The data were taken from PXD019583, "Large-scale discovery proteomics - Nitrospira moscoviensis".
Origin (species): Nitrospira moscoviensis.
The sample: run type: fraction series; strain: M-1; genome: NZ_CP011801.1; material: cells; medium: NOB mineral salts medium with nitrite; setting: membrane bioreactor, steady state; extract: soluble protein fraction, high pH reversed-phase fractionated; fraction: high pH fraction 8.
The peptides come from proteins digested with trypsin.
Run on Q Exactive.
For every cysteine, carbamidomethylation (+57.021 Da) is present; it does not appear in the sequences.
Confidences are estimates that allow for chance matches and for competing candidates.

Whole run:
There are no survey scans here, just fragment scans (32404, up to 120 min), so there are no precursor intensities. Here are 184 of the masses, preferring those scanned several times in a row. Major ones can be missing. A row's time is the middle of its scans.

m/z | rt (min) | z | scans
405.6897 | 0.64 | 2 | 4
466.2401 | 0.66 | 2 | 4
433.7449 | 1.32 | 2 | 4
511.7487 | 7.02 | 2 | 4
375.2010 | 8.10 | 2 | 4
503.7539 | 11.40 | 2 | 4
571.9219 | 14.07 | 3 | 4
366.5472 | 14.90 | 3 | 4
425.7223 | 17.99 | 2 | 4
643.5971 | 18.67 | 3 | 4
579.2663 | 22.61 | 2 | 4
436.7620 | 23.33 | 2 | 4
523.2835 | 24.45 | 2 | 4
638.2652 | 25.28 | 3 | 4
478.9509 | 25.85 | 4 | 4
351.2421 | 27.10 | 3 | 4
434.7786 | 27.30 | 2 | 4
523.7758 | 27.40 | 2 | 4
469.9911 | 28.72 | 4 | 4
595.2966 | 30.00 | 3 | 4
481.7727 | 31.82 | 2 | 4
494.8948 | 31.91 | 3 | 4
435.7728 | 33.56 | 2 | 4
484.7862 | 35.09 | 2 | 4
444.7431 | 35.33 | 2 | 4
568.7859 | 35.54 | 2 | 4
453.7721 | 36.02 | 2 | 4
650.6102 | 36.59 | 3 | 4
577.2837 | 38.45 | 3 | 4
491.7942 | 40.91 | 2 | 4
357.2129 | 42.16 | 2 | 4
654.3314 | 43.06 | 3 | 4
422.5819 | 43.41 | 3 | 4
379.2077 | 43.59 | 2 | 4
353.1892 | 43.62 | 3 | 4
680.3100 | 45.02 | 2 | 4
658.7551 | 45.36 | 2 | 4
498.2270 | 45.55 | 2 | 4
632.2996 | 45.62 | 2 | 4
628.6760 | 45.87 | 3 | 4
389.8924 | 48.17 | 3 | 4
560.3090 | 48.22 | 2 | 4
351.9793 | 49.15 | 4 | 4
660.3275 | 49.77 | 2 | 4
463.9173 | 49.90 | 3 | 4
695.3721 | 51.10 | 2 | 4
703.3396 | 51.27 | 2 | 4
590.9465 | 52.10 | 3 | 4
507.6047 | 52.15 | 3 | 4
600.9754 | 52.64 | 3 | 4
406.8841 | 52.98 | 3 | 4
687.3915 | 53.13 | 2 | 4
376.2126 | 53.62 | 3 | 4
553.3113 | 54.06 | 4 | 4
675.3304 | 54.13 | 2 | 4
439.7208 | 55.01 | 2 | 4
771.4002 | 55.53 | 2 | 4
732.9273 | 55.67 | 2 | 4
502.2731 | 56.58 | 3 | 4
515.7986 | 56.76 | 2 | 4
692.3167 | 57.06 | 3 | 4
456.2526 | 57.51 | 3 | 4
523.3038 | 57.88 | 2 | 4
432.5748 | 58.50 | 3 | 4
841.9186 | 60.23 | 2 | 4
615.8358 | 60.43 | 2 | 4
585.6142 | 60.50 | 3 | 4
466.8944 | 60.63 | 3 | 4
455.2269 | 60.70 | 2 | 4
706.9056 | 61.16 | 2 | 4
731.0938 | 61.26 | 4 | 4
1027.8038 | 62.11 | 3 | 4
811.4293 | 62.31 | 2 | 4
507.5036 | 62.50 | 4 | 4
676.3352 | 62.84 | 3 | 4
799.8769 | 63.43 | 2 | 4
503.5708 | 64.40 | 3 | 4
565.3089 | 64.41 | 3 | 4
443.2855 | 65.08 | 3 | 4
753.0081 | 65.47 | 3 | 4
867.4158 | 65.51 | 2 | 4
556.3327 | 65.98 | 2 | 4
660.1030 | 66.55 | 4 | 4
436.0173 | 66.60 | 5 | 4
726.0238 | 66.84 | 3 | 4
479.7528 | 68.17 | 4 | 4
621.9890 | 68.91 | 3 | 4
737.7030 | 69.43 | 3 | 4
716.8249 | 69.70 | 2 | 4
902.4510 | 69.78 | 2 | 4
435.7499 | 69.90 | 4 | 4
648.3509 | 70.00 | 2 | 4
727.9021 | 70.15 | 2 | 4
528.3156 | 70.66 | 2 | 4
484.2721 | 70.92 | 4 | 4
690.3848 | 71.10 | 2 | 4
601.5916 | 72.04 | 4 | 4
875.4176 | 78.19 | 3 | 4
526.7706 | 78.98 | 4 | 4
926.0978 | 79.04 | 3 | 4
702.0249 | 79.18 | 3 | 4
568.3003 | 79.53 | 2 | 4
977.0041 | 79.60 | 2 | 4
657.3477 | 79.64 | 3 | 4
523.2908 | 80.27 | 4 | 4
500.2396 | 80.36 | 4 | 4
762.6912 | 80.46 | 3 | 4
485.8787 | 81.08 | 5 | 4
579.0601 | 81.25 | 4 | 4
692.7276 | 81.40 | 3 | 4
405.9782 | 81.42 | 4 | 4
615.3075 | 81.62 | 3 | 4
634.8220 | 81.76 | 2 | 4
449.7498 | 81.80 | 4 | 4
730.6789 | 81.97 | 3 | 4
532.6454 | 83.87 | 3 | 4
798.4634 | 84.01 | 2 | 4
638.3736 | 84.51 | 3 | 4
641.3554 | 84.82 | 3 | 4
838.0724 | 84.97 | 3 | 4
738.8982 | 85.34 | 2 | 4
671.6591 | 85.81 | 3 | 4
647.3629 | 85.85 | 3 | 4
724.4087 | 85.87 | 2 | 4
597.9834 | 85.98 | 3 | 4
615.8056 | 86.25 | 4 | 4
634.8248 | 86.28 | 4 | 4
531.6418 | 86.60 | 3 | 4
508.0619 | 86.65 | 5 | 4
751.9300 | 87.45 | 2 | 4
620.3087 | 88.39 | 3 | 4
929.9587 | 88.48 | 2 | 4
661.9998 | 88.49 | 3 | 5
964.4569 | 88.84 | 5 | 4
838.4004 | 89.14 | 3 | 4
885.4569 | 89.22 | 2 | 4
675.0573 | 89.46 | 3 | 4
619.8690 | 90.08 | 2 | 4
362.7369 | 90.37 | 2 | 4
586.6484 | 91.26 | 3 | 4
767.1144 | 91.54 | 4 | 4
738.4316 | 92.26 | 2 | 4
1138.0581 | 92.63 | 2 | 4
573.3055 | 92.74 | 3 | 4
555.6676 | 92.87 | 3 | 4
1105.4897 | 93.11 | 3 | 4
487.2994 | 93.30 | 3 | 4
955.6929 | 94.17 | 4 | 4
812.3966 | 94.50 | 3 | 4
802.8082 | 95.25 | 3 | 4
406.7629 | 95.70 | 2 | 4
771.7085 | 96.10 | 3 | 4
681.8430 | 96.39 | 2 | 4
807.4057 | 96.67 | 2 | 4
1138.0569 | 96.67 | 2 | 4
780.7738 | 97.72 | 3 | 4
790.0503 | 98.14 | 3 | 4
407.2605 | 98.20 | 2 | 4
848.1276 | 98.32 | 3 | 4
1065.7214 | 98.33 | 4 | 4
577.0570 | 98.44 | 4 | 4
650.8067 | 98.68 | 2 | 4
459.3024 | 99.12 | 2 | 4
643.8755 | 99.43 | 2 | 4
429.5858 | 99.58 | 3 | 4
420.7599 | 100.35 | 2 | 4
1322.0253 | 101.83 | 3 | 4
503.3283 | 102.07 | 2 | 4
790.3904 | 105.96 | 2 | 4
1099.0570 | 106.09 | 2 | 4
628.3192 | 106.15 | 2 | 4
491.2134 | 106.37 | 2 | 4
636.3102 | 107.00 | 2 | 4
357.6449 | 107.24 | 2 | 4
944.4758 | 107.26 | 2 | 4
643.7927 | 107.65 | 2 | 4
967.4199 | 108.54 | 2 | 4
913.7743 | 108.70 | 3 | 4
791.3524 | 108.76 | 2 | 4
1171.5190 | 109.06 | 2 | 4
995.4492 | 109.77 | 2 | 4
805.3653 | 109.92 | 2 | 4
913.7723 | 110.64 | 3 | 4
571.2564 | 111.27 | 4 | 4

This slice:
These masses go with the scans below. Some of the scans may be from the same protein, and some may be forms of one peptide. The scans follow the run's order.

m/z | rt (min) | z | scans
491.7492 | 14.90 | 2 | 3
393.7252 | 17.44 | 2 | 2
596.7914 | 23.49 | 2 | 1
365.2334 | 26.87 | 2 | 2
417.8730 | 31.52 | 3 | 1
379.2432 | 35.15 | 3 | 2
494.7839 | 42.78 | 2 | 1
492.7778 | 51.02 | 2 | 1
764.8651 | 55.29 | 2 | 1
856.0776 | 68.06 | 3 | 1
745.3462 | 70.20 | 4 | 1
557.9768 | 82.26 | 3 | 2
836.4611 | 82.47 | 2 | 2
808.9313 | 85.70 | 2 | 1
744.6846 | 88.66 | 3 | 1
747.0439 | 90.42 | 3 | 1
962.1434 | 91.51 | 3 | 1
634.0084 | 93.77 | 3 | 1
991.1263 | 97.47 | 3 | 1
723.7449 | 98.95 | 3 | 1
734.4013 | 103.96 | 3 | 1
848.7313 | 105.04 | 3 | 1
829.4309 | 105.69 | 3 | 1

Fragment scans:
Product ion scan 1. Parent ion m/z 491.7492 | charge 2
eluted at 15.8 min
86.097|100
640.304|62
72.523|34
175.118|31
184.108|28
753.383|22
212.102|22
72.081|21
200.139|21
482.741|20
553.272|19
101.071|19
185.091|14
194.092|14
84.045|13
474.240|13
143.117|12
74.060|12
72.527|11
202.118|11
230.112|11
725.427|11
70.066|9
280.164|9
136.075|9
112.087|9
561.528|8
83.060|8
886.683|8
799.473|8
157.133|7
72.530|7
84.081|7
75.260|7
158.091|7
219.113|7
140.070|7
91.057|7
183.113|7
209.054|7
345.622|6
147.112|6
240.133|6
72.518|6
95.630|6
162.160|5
Candidate sequences:
1. QTISSQYR | firm, 99%
Protein: DNA 3'-5' helicase (NITMOv2_1186, A0A0K2G9J8)
Labelled peaks: y1 at 175.12, y4 at 553.27, y5 at 640.30, y6 at 753.38, b2 at 230.11, y1-NH3 at 158.09, b2-H2O at 212.10, a1 at 101.07, a2 at 202.12, prec-H2O^2 at 482.74, T immonium at 74.06, Q-NH3 immonium at 84.05, L/I immonium at 86.10, R-NH3 immonium at 112.09, Y immonium at 136.08

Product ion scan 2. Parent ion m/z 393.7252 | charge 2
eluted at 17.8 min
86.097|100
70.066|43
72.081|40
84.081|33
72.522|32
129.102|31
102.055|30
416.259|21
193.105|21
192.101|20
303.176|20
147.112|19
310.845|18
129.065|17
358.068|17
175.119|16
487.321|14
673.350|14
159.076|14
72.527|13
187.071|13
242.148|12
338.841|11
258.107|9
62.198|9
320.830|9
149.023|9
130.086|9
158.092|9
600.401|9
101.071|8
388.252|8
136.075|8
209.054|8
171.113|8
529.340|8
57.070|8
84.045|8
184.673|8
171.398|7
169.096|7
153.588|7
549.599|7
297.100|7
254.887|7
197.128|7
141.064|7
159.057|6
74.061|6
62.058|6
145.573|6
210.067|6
Candidate sequences:
1. AGELIGAR | firm, 98%
Protein: DNA 3'-5' helicase (NITMOv2_1186, A0A0K2G9J8)
Labelled peaks: y1 at 175.12, y3 at 303.18, y4 at 416.26, y5 at 529.34, b2 at 129.07, b3 at 258.11, y1-NH3 at 158.09, a2 at 101.07, internal IGA at 242.15, E-H2O immonium at 84.05, L/I immonium at 86.10, E immonium at 102.06

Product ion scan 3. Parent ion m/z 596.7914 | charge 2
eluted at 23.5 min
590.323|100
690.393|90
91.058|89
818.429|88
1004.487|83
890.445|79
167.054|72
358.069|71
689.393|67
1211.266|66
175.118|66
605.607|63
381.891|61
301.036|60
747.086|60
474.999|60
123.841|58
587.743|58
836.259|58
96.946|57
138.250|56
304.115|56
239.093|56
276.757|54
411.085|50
Candidate sequences:
1. TSDAEVTNISR | firm, 99%
Protein: DUF2442 domain-containing protein (NITMOv2_0828, A0A0K2G8H6)
Labelled peaks: y1 at 175.12, y5 at 590.32, y6 at 689.39, y7 at 818.43, y9 at 1004.49, b3 at 304.12

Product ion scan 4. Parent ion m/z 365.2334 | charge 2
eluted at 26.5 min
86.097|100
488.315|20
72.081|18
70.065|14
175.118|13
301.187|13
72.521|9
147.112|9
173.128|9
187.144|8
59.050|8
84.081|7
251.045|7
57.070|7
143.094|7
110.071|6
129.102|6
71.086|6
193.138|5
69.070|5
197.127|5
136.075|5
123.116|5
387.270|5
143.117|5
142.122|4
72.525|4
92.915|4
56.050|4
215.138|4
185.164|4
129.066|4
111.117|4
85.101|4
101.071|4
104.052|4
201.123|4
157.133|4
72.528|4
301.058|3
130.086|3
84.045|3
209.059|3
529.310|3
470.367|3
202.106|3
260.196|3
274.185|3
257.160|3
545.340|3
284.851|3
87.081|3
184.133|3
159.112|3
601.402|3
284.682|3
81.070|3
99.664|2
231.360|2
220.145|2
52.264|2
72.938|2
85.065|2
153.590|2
Candidate sequences:
1. AGITLVR | firm, 99%
Protein: Phosphoglucosamine mutase (glmM, A0A0K2GC66)
Labelled peaks: y1 at 175.12, y2 at 274.19, y3 at 387.27, y4 at 488.32, y5 at 601.40, b2 at 129.07, y2-NH3 at 257.16, a2 at 101.07, internal IT-CO at 187.14, internal IT-H2O at 197.13, internal IT at 215.14, V immonium at 72.08, L/I immonium at 86.10

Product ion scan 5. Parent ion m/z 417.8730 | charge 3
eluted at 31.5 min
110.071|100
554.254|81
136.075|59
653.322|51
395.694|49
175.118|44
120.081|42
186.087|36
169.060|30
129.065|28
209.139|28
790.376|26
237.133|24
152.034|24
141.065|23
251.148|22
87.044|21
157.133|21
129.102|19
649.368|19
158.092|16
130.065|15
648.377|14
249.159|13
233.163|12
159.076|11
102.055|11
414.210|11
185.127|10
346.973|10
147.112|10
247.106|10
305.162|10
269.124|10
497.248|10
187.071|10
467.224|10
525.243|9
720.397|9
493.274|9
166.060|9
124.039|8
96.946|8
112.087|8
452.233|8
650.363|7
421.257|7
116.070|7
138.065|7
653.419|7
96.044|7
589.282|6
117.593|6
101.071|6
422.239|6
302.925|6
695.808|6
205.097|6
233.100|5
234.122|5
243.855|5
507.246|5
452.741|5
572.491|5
Candidate sequences:
1. GQYLHVSYER | firm, 99%
Protein: Glucokinase (glk, A0A0K2G7X1)
Labelled peaks: y1 at 175.12, y3 at 467.22, y4 at 554.25, y5 at 653.32, y6 at 790.38, y6^2 at 395.69, y7^2 at 452.23, b2 at 186.09, y9-NH3^2 at 589.28, b2-NH3 at 169.06, a2 at 158.09, internal HV-CO at 209.14, internal HV at 237.13, internal LH at 251.15, internal YLH at 414.21, Q immonium at 101.07, E immonium at 102.06, H immonium at 110.07, R-NH3 immonium at 112.09, Y immonium at 136.08
Looks chimeric with: LAGVAAGFK, charge 2, m/z 417.25; its peaks: y1 at 147.11, b2 at 185.13, y4 at 422.24, y5 at 493.27, y7 at 649.37, y8 at 720.40

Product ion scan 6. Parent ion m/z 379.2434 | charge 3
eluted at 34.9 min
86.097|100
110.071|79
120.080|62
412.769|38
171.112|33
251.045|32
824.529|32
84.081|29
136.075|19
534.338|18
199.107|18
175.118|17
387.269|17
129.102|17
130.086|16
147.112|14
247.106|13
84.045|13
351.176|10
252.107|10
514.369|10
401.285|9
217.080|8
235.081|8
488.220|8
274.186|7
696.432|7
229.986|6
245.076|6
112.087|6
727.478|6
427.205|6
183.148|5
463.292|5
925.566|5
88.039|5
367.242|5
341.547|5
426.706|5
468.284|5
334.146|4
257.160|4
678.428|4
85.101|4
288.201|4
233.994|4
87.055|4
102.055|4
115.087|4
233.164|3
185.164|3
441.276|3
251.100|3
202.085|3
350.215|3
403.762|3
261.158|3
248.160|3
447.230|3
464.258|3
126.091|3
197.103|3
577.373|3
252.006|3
Candidate sequences:
1. IPTPLRPLTK | firm, 99%
Protein: Molybdopterin synthase sulfur carrier subunit (NITMOv2_2400, A0A0K2GCY2)
Labelled peaks: y1 at 147.11, y2 at 248.16, y6 at 727.48, y7 at 824.53, y7^2 at 412.77, y8 at 925.57, y8^2 at 463.29, y9^3 at 341.55, b6 at 678.43, y1-H2O at 129.10, y1-NH3 at 130.09, y7-H2O^2 at 403.76, a2 at 183.15, internal PLR at 367.24, K-NH3 immonium at 84.08, L/I immonium at 86.10, R-NH3 immonium at 112.09
Looks chimeric with: NHVIHFLVR, charge 3, m/z 378.89; its peaks: y1 at 175.12, b2 at 252.11, y2 at 274.19, b3 at 351.18, y3 at 387.27, b4 at 464.26, y4 at 534.34

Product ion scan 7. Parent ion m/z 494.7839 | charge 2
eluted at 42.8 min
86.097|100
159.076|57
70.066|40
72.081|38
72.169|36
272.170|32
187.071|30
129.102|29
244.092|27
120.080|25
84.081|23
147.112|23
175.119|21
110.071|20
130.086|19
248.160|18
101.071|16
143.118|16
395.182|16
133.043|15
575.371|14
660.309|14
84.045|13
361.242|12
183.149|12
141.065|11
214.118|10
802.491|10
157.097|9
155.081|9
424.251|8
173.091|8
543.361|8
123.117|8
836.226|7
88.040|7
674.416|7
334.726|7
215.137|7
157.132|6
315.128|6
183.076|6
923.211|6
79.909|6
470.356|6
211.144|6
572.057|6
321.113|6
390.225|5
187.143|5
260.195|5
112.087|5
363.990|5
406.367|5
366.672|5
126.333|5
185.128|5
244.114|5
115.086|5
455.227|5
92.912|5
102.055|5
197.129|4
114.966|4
Candidate sequences:
1. DAGAVTLLTK | firm, 99%
Protein: Oxygen sensor histidine kinase NreB (NITMOv2_2552, A0A0K2GDD9)
Labelled peaks: y1 at 147.11, y2 at 248.16, y3 at 361.24, y5 at 575.37, y8 at 802.49, b2 at 187.07, b3 at 244.09, b4 at 315.13, y1-H2O at 129.10, y1-NH3 at 130.09, a1 at 88.04, a2 at 159.08, V immonium at 72.08, K-NH3 immonium at 84.08, L/I immonium at 86.10

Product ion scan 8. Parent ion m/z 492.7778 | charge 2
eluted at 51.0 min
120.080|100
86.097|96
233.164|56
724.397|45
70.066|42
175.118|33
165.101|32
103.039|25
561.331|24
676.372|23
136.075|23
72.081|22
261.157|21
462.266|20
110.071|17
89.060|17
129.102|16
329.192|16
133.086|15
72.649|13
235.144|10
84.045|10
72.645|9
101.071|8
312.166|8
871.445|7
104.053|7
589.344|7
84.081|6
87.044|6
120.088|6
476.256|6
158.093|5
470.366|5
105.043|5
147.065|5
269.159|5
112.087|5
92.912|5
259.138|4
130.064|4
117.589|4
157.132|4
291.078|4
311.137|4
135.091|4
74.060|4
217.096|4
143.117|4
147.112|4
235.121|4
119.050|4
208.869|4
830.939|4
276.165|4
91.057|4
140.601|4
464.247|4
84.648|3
Candidate sequences:
1. LFYVSVTR | firm, 99%
Protein: DNA 3'-5' helicase (NITMOv2_1186, A0A0K2G9J8)
Labelled peaks: y1 at 175.12, y2 at 276.17, y4 at 462.27, y5 at 561.33, y6 at 724.40, b2 at 261.16, y1-NH3 at 158.09, y2-NH3 at 259.14, a2 at 233.16, internal FY at 311.14, V immonium at 72.08, T immonium at 74.06, L/I immonium at 86.10, R-NH3 immonium at 112.09, F immonium at 120.08, Y immonium at 136.08

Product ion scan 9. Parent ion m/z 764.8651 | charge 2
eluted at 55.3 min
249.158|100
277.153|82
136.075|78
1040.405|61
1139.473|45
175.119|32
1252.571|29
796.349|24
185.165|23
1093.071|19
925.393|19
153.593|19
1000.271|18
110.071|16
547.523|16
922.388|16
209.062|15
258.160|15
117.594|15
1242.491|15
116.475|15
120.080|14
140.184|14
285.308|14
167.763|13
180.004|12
Candidate sequences:
1. YILVDEYQDTNR | good, 90%
Protein: DNA 3'-5' helicase (NITMOv2_1186, A0A0K2G9J8)
Labelled peaks: y1 at 175.12, y6 at 796.35, y7 at 925.39, y9 at 1139.47, y10 at 1252.57, b2 at 277.15, a2 at 249.16, Y immonium at 136.08

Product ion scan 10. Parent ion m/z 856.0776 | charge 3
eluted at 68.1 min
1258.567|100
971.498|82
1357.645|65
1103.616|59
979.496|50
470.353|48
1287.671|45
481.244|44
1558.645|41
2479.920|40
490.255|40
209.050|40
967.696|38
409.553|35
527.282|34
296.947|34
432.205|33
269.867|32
Candidate sequences:
1. QLTTAHNNVMVVGDDSQSIYAFR | tentative, 60%
Protein: DNA 3'-5' helicase (NITMOv2_1186, A0A0K2G9J8), if the peptide is right
Labelled peaks: y8 at 971.50, y11 at 1258.57, y12 at 1357.65, b9 at 979.50, b9^2 at 490.26, b8-NH3^2 at 432.21, b9-H2O^2 at 481.24

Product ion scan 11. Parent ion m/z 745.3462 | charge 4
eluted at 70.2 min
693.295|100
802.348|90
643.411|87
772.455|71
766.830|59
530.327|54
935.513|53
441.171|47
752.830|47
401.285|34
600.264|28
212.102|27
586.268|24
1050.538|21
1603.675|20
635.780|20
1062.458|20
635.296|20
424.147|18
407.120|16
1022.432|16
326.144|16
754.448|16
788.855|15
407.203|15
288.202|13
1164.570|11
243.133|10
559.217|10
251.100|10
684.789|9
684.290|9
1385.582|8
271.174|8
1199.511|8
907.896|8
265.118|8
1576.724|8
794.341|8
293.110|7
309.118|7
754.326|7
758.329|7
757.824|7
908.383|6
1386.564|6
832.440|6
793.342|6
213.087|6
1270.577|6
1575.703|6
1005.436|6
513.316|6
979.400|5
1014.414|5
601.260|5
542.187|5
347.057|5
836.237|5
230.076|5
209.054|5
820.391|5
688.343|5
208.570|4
Candidate sequences:
1. SYRPMPSEGGHADFAPNNDYEIELLR | firm, 99%
Protein: Glucokinase (glk, A0A0K2G7X1)
Labelled peaks: y2 at 288.20, y3 at 401.29, y4 at 530.33, y5 at 643.41, y6 at 772.46, y7 at 935.51, y8 at 1050.54, y9 at 1164.57, y11^2 at 688.34, b2 at 251.10, b3 at 407.20, b5 at 635.30, b9 at 1005.44, b10 at 1062.46, b11 at 1199.51, b11^2 at 600.26, b12 at 1270.58, b12^2 at 635.78, b13 at 1385.58, b13^2 at 693.30, b14^2 at 766.83, b15 at 1603.68, b15^2 at 802.35, b17^2 at 907.90, b19^2 at 1022.43, y2-NH3 at 271.17, y6-H2O at 754.45, b13-H2O^2 at 684.29, b13-NH3^2 at 684.79, b14-H2O^2 at 757.82, b14-NH3^2 at 758.33, b15-H2O^2 at 793.34, a15 at 1575.70, internal PN at 212.10, internal ND at 230.08, internal EI at 243.13, internal YE-CO at 265.12, internal YE at 293.11, internal PNN at 326.14, internal PNND at 441.17

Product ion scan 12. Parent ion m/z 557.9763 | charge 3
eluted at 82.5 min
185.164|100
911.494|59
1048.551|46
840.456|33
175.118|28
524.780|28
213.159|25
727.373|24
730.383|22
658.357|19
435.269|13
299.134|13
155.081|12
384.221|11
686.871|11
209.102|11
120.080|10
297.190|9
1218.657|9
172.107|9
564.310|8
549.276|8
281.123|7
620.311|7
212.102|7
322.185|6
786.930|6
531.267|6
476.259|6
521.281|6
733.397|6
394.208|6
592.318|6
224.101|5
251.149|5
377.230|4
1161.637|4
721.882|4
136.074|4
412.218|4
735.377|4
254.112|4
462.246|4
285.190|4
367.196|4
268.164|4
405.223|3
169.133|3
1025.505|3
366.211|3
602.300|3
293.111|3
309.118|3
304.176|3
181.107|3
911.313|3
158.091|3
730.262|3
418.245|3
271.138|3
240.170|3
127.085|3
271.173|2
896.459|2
Candidate sequences:
1. VLSGPGLHAIYEFIR | firm, 99%
Protein: Glucokinase (glk, A0A0K2G7X1)
Labelled peaks: y1 at 175.12, y3 at 435.27, y4 at 564.31, y5 at 727.37, y6 at 840.46, y7 at 911.49, y8 at 1048.55, y8^2 at 524.78, y9 at 1161.64, y10 at 1218.66, y11^2 at 658.36, y12^2 at 686.87, y13^2 at 730.38, y14^2 at 786.93, b2 at 213.16, y1-NH3 at 158.09, y2-NH3 at 271.17, y3-NH3 at 418.25, y6-NH3^2 at 412.22, a2 at 185.16, internal GP-CO at 127.09, internal GP at 155.08, internal HA-CO at 181.11, internal HA at 209.10, internal GPG at 212.10, internal LH at 251.15, internal PGL at 268.16, internal YE at 293.11, internal SGPG at 299.13, internal LHA at 322.19, internal PGLH at 405.22, internal PGLHA at 476.26, F immonium at 120.08, Y immonium at 136.07

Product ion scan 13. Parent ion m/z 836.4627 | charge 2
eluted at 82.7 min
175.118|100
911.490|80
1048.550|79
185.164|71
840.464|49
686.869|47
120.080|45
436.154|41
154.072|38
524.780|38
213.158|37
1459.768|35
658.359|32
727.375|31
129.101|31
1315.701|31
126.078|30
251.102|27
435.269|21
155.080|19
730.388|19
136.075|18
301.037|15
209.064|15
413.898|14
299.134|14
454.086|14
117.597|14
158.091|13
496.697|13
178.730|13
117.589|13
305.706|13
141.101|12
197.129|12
Same neutral mass as scan 12, at another charge and at about the same time. Shared peaks include scan 12's y5, y6, y7, y8, y8^2, y11^2, y12^2 and y13^2.
Candidate sequences:
1. VLSGPGLHAIYEFIR | firm, 99%
Protein: Glucokinase (glk, A0A0K2G7X1)
Labelled peaks: y1 at 175.12, y3 at 435.27, y5 at 727.38, y6 at 840.46, y7 at 911.49, y8 at 1048.55, y8^2 at 524.78, y11 at 1315.70, y11^2 at 658.36, y12^2 at 686.87, y13 at 1459.77, y13^2 at 730.39, b2 at 213.16, y1-NH3 at 158.09, a2 at 185.16, internal GP at 155.08, internal SGPG at 299.13, F immonium at 120.08, Y immonium at 136.08

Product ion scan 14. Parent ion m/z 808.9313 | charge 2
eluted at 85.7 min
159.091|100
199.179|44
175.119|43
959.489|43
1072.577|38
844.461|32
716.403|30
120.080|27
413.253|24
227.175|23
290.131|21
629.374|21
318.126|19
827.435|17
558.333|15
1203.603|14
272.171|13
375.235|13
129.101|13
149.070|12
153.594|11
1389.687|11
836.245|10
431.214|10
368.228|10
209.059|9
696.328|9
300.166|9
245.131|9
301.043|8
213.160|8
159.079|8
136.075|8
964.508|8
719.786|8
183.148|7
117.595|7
Candidate sequences:
1. LIWMLDQSAAAQLR isolated at M+1 | firm, 99%
Protein: 6-phosphogluconolactonase (pgl, A0A0K2G6Y4)
Labelled peaks: y1 at 175.12, y5 at 558.33, y6 at 629.37, y7 at 716.40, y8 at 844.46, y9 at 959.49, y10 at 1072.58, y11 at 1203.60, y12 at 1389.69, b2 at 227.18, b3 at 413.25, y8-NH3 at 827.44, a2 at 199.18, internal ML at 245.13, internal WM-CO at 290.13, internal WM at 318.13, W immonium at 159.09

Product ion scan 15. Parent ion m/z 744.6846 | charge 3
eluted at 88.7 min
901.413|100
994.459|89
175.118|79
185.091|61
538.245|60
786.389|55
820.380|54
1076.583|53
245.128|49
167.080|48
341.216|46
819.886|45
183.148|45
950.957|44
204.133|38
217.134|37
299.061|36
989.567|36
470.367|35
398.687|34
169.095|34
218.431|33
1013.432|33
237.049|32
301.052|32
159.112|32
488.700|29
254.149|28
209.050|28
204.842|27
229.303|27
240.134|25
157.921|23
Candidate sequences:
1. FPSVYSFITDDELEEERR | good, 90%
Protein: DNA 3'-5' helicase (NITMOv2_1186, A0A0K2G9J8)
Labelled peaks: y1 at 175.12, y8^2 at 538.25, y13^2 at 819.89, y14^2 at 901.41, y15^2 at 950.96, y16^2 at 994.46, b2 at 245.13, a2 at 217.13, y13^2 M+1 at 820.38

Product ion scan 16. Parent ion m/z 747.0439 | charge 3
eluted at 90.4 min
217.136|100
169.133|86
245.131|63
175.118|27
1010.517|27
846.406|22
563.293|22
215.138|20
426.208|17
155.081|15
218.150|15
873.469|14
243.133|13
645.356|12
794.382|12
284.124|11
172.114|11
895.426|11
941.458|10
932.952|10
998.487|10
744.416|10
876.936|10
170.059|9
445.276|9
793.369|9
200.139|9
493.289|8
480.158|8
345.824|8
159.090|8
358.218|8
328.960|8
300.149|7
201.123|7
Candidate sequences:
1. IMIEGEQDSLIHEVAENLAK | good, 90%
Protein: Phosphoglucosamine mutase (glmM, A0A0K2GC66)
Labelled peaks: y2 at 218.15, y4 at 445.28, y6 at 645.36, y7 at 744.42, y8 at 873.47, y9 at 1010.52, y16^2 at 876.94, y17^2 at 941.46, b2 at 245.13, b3 at 358.22, y2-H2O at 200.14, y2-NH3 at 201.12, y17-NH3^2 at 932.95, a2 at 217.14, internal IE-CO at 215.14, internal IE at 243.13

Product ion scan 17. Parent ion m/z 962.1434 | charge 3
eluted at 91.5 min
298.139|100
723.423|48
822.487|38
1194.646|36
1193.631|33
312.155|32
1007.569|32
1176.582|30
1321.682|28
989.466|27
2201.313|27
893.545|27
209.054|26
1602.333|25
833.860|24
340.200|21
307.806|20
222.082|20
Candidate sequences:
1. FSPAEPVDPTSFSQAQWNAVLQAHVR isolated at M+2 | tentative, 50%
Protein: DUF547 domain-containing protein (NITMOv2_1014, A0A0K2G905), if the peptide is right
Labelled peaks: y6 at 723.42, y7 at 822.49, y8 at 893.55, y9 at 1007.57, y10 at 1193.63, y11 at 1321.68, internal PAE at 298.14, internal PVD at 312.16

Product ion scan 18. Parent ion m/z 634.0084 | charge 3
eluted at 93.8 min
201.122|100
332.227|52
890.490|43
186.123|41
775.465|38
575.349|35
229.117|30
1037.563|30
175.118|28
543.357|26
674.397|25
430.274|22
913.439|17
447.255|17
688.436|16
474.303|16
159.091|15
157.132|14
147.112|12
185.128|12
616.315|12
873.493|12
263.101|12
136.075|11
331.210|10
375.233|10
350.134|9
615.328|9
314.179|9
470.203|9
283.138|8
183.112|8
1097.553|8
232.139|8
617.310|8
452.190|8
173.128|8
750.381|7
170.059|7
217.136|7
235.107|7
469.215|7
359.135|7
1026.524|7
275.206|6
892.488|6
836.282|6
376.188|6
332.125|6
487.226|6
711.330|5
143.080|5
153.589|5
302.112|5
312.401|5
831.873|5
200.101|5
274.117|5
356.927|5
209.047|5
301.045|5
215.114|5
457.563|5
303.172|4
Candidate sequences:
1. LAAELHDYLAQMLVVGR isolated at M+1 | firm, 99%
Protein: Oxygen sensor histidine kinase NreB (NITMOv2_2552, A0A0K2GDD9)
Labelled peaks: y1 at 175.12, y2 at 232.14, y3 at 331.21, y4 at 430.27, y5 at 543.36, y6 at 674.40, y8 at 873.49, b2 at 185.13, b7 at 750.38, b8 at 913.44, b9 at 1026.52, b10 at 1097.55, y2-NH3 at 215.11, y3-NH3 at 314.18, a2 at 157.13, Y immonium at 136.08

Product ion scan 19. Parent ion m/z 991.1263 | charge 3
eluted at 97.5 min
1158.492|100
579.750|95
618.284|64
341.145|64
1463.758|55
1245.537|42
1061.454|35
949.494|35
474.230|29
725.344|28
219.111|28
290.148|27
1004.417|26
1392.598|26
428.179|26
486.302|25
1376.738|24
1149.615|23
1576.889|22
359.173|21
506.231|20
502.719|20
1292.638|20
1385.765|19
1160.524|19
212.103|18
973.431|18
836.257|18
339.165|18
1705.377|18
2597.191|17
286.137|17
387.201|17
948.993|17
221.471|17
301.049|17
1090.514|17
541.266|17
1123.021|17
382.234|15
Candidate sequences: unidentified

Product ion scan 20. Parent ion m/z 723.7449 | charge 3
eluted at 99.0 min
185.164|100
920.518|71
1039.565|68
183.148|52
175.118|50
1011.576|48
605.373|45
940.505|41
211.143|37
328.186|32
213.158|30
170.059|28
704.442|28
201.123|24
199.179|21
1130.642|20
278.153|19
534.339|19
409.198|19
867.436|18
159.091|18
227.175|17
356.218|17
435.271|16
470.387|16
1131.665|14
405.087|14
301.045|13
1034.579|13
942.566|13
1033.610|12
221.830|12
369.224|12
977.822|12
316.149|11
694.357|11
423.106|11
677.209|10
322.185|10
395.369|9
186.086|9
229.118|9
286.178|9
Candidate sequences:
1. ILELREEGVPLSEVAVLFR | firm, 99%
Protein: DNA 3'-5' helicase (NITMOv2_1186, A0A0K2G9J8)
Labelled peaks: y1 at 175.12, y2 at 322.19, y3 at 435.27, y4 at 534.34, y5 at 605.37, y6 at 704.44, y8 at 920.52, y9 at 1033.61, y10 at 1130.64, b2 at 227.18, b3 at 356.22, b8 at 940.51, b9 at 1039.57, a2 at 199.18, a9 at 1011.58, internal PL-CO at 183.15, internal VL-CO at 185.16, internal LS at 201.12, internal PL at 211.14, internal VL at 213.16, internal EV at 229.12, internal SEV at 316.15

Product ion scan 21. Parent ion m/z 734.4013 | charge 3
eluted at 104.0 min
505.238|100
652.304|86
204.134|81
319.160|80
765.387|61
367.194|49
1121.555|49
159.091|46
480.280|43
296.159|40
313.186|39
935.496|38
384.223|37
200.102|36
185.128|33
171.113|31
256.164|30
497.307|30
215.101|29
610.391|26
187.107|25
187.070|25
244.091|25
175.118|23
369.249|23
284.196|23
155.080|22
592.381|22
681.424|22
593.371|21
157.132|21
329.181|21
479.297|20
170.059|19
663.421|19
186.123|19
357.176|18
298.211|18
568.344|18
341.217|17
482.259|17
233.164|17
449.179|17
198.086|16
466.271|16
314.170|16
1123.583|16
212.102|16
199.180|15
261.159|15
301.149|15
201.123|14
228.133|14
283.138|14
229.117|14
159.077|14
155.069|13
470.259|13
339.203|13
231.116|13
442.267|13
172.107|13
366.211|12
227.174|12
Candidate sequences:
1. QALALIAAGTGLGEGILFWDGK | firm, 99%
Protein: Glucokinase (glk, A0A0K2G7X1)
Labelled peaks: y2 at 204.13, y3 at 319.16, y4 at 505.24, y5 at 652.30, y6 at 765.39, y8 at 935.50, y10 at 1121.56, b2 at 200.10, b3 at 313.19, b4 at 384.22, b5 at 497.31, b6 at 610.39, b7 at 681.42, y2-H2O at 186.12, y2-NH3 at 187.11, y3-H2O at 301.15, b3-NH3 at 296.16, b4-H2O at 366.21, b4-NH3 at 367.19, b5-H2O at 479.30, b5-NH3 at 480.28, b6-H2O at 592.38, b7-H2O at 663.42, a2 at 172.11, internal AL-CO at 157.13, internal GT at 159.08, internal GL at 171.11, internal AL at 185.13, internal GE at 187.07, internal LI-CO at 199.18, internal LI at 227.17, internal GLG at 228.13, internal LF-CO at 233.16, internal GEG at 244.09, internal ALA at 256.16, internal LF at 261.16, internal GIL at 284.20, internal LAL at 298.21, internal GTGL at 329.18, internal GLGE at 357.18, internal ALAL at 369.25, internal FWD at 449.18, W immonium at 159.09

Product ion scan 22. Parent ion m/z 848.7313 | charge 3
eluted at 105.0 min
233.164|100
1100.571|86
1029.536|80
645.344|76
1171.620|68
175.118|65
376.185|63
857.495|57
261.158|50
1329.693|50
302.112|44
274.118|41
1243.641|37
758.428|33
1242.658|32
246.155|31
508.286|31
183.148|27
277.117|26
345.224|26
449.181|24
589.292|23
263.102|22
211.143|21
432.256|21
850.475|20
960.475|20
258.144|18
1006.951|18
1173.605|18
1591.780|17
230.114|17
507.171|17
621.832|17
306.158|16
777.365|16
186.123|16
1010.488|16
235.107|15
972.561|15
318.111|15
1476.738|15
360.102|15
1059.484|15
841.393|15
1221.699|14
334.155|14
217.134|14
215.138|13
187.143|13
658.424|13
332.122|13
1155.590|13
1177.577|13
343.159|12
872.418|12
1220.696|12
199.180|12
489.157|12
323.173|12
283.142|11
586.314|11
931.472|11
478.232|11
Candidate sequences:
1. IFDWFEDDFSAAAGDVLHYVAR | firm, 99%
Protein: DUF547 domain-containing protein (NITMOv2_1014, A0A0K2G905)
Labelled peaks: y1 at 175.12, y2 at 246.16, y3 at 345.22, y4 at 508.29, y5 at 645.34, y5^2 at 323.17, y6 at 758.43, y7 at 857.50, y9 at 1029.54, y10 at 1100.57, y11 at 1171.62, y11^2 at 586.31, y12 at 1242.66, y12^2 at 621.83, y13 at 1329.69, y14 at 1476.74, y15 at 1591.78, b2 at 261.16, b3 at 376.19, a2 at 233.16, internal SAA at 230.11, internal FS at 235.11, internal FD at 263.10, internal DW-CO at 274.12, internal FE at 277.12, internal DW at 302.11, internal WF-CO at 306.16, internal WF at 334.16, internal AGDV at 343.16, internal EDD at 360.10, internal FDW at 449.18, internal FEDD at 507.17

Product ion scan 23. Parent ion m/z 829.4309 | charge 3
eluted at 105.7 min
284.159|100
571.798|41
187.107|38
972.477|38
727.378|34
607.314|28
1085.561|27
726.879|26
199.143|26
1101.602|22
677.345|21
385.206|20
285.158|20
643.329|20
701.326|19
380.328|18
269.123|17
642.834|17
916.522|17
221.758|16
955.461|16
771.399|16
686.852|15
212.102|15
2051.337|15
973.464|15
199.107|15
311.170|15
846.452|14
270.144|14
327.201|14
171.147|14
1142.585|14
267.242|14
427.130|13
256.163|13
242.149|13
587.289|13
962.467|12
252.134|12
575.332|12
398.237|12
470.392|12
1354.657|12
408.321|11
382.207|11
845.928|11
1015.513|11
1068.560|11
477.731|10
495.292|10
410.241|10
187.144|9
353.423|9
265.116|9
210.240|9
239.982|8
Candidate sequences:
1. VVMNQETGLLGAASVAAALAAYTPAP | good, 90%
Protein: Glucokinase (glk, A0A0K2G7X1)
Labelled peaks: y2 at 187.11, y3 at 284.16, y4 at 385.21, b2 at 199.14, b6 at 701.33, b9 at 972.48, b10 at 1085.56, b11 at 1142.59, b14-NH3 at 1354.66, a2 at 171.15, internal LGA at 242.15, internal TPA-H2O at 252.13, internal AAL at 256.16, internal TPA at 270.14, internal AAAL at 327.20

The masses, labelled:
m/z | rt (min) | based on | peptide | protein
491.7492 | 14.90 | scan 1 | QTISSQYR | DNA 3'-5' helicase (A0A0K2G9J8)
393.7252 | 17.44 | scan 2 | AGELIGAR | DNA 3'-5' helicase (A0A0K2G9J8)
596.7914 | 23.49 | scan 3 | TSDAEVTNISR | DUF2442 domain-containing protein (A0A0K2G8H6)
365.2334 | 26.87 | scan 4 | AGITLVR | glmM
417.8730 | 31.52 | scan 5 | GQYLHVSYER | glk
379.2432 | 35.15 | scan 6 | IPTPLRPLTK | Molybdopterin synthase sulfur carrier subunit (A0A0K2GCY2)
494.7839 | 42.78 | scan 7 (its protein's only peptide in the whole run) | DAGAVTLLTK | Oxygen sensor histidine kinase NreB (A0A0K2GDD9) (rests on one peptide)
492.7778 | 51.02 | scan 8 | LFYVSVTR | DNA 3'-5' helicase (A0A0K2G9J8)
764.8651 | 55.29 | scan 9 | YILVDEYQDTNR | DNA 3'-5' helicase (A0A0K2G9J8)
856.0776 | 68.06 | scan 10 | QLTTAHNNVMVVGDDSQSIYAFR (uncertain) | DNA 3'-5' helicase (A0A0K2G9J8), if the peptide is right
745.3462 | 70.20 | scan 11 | SYRPMPSEGGHADFAPNNDYEIELLR | glk
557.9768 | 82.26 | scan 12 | VLSGPGLHAIYEFIR | glk
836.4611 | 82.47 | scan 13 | VLSGPGLHAIYEFIR | glk
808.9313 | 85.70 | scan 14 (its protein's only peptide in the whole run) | LIWMLDQSAAAQLR isolated at M+1 | pgl (rests on one peptide)
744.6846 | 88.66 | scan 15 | FPSVYSFITDDELEEERR | DNA 3'-5' helicase (A0A0K2G9J8)
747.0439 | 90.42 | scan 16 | IMIEGEQDSLIHEVAENLAK | glmM
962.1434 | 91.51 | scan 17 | FSPAEPVDPTSFSQAQWNAVLQAHVR isolated at M+2 (uncertain) | DUF547 domain-containing protein (A0A0K2G905), if the peptide is right
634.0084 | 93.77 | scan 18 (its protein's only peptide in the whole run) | LAAELHDYLAQMLVVGR isolated at M+1 | Oxygen sensor histidine kinase NreB (A0A0K2GDD9) (rests on one peptide)
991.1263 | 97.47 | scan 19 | no label | -
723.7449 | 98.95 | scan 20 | ILELREEGVPLSEVAVLFR | DNA 3'-5' helicase (A0A0K2G9J8)
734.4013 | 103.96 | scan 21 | QALALIAAGTGLGEGILFWDGK | glk
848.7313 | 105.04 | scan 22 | IFDWFEDDFSAAAGDVLHYVAR | DUF547 domain-containing protein (A0A0K2G905)
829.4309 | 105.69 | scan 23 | VVMNQETGLLGAASVAAALAAYTPAP | glk

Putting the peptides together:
- Scans 1, 2, 8, 9, 15 and 20: 6 peptides of DNA 3'-5' helicase (NITMOv2_1186, A0A0K2G9J8). These scans cover residues 93-100, 234-253, 363-381 and 591-616 of its 672 residues. Scan 10 may belong here too.
- Scans 4 and 16: 2 peptides of Phosphoglucosamine mutase (glmM, A0A0K2GC66). These scans cover residues 308-314 and 431-450 of its 457 residues.
- Scans 5, 11, 12, 13, 21 and 23: 5 peptides of Glucokinase (glk, A0A0K2G7X1). These scans cover residues 152-199, 203-227 and 330-355 of its 355 residues.
- Scans 7 and 18: 2 peptides of Oxygen sensor histidine kinase NreB (NITMOv2_2552, A0A0K2GDD9). These scans cover residues 294-310 and 623-632 of its 665 residues.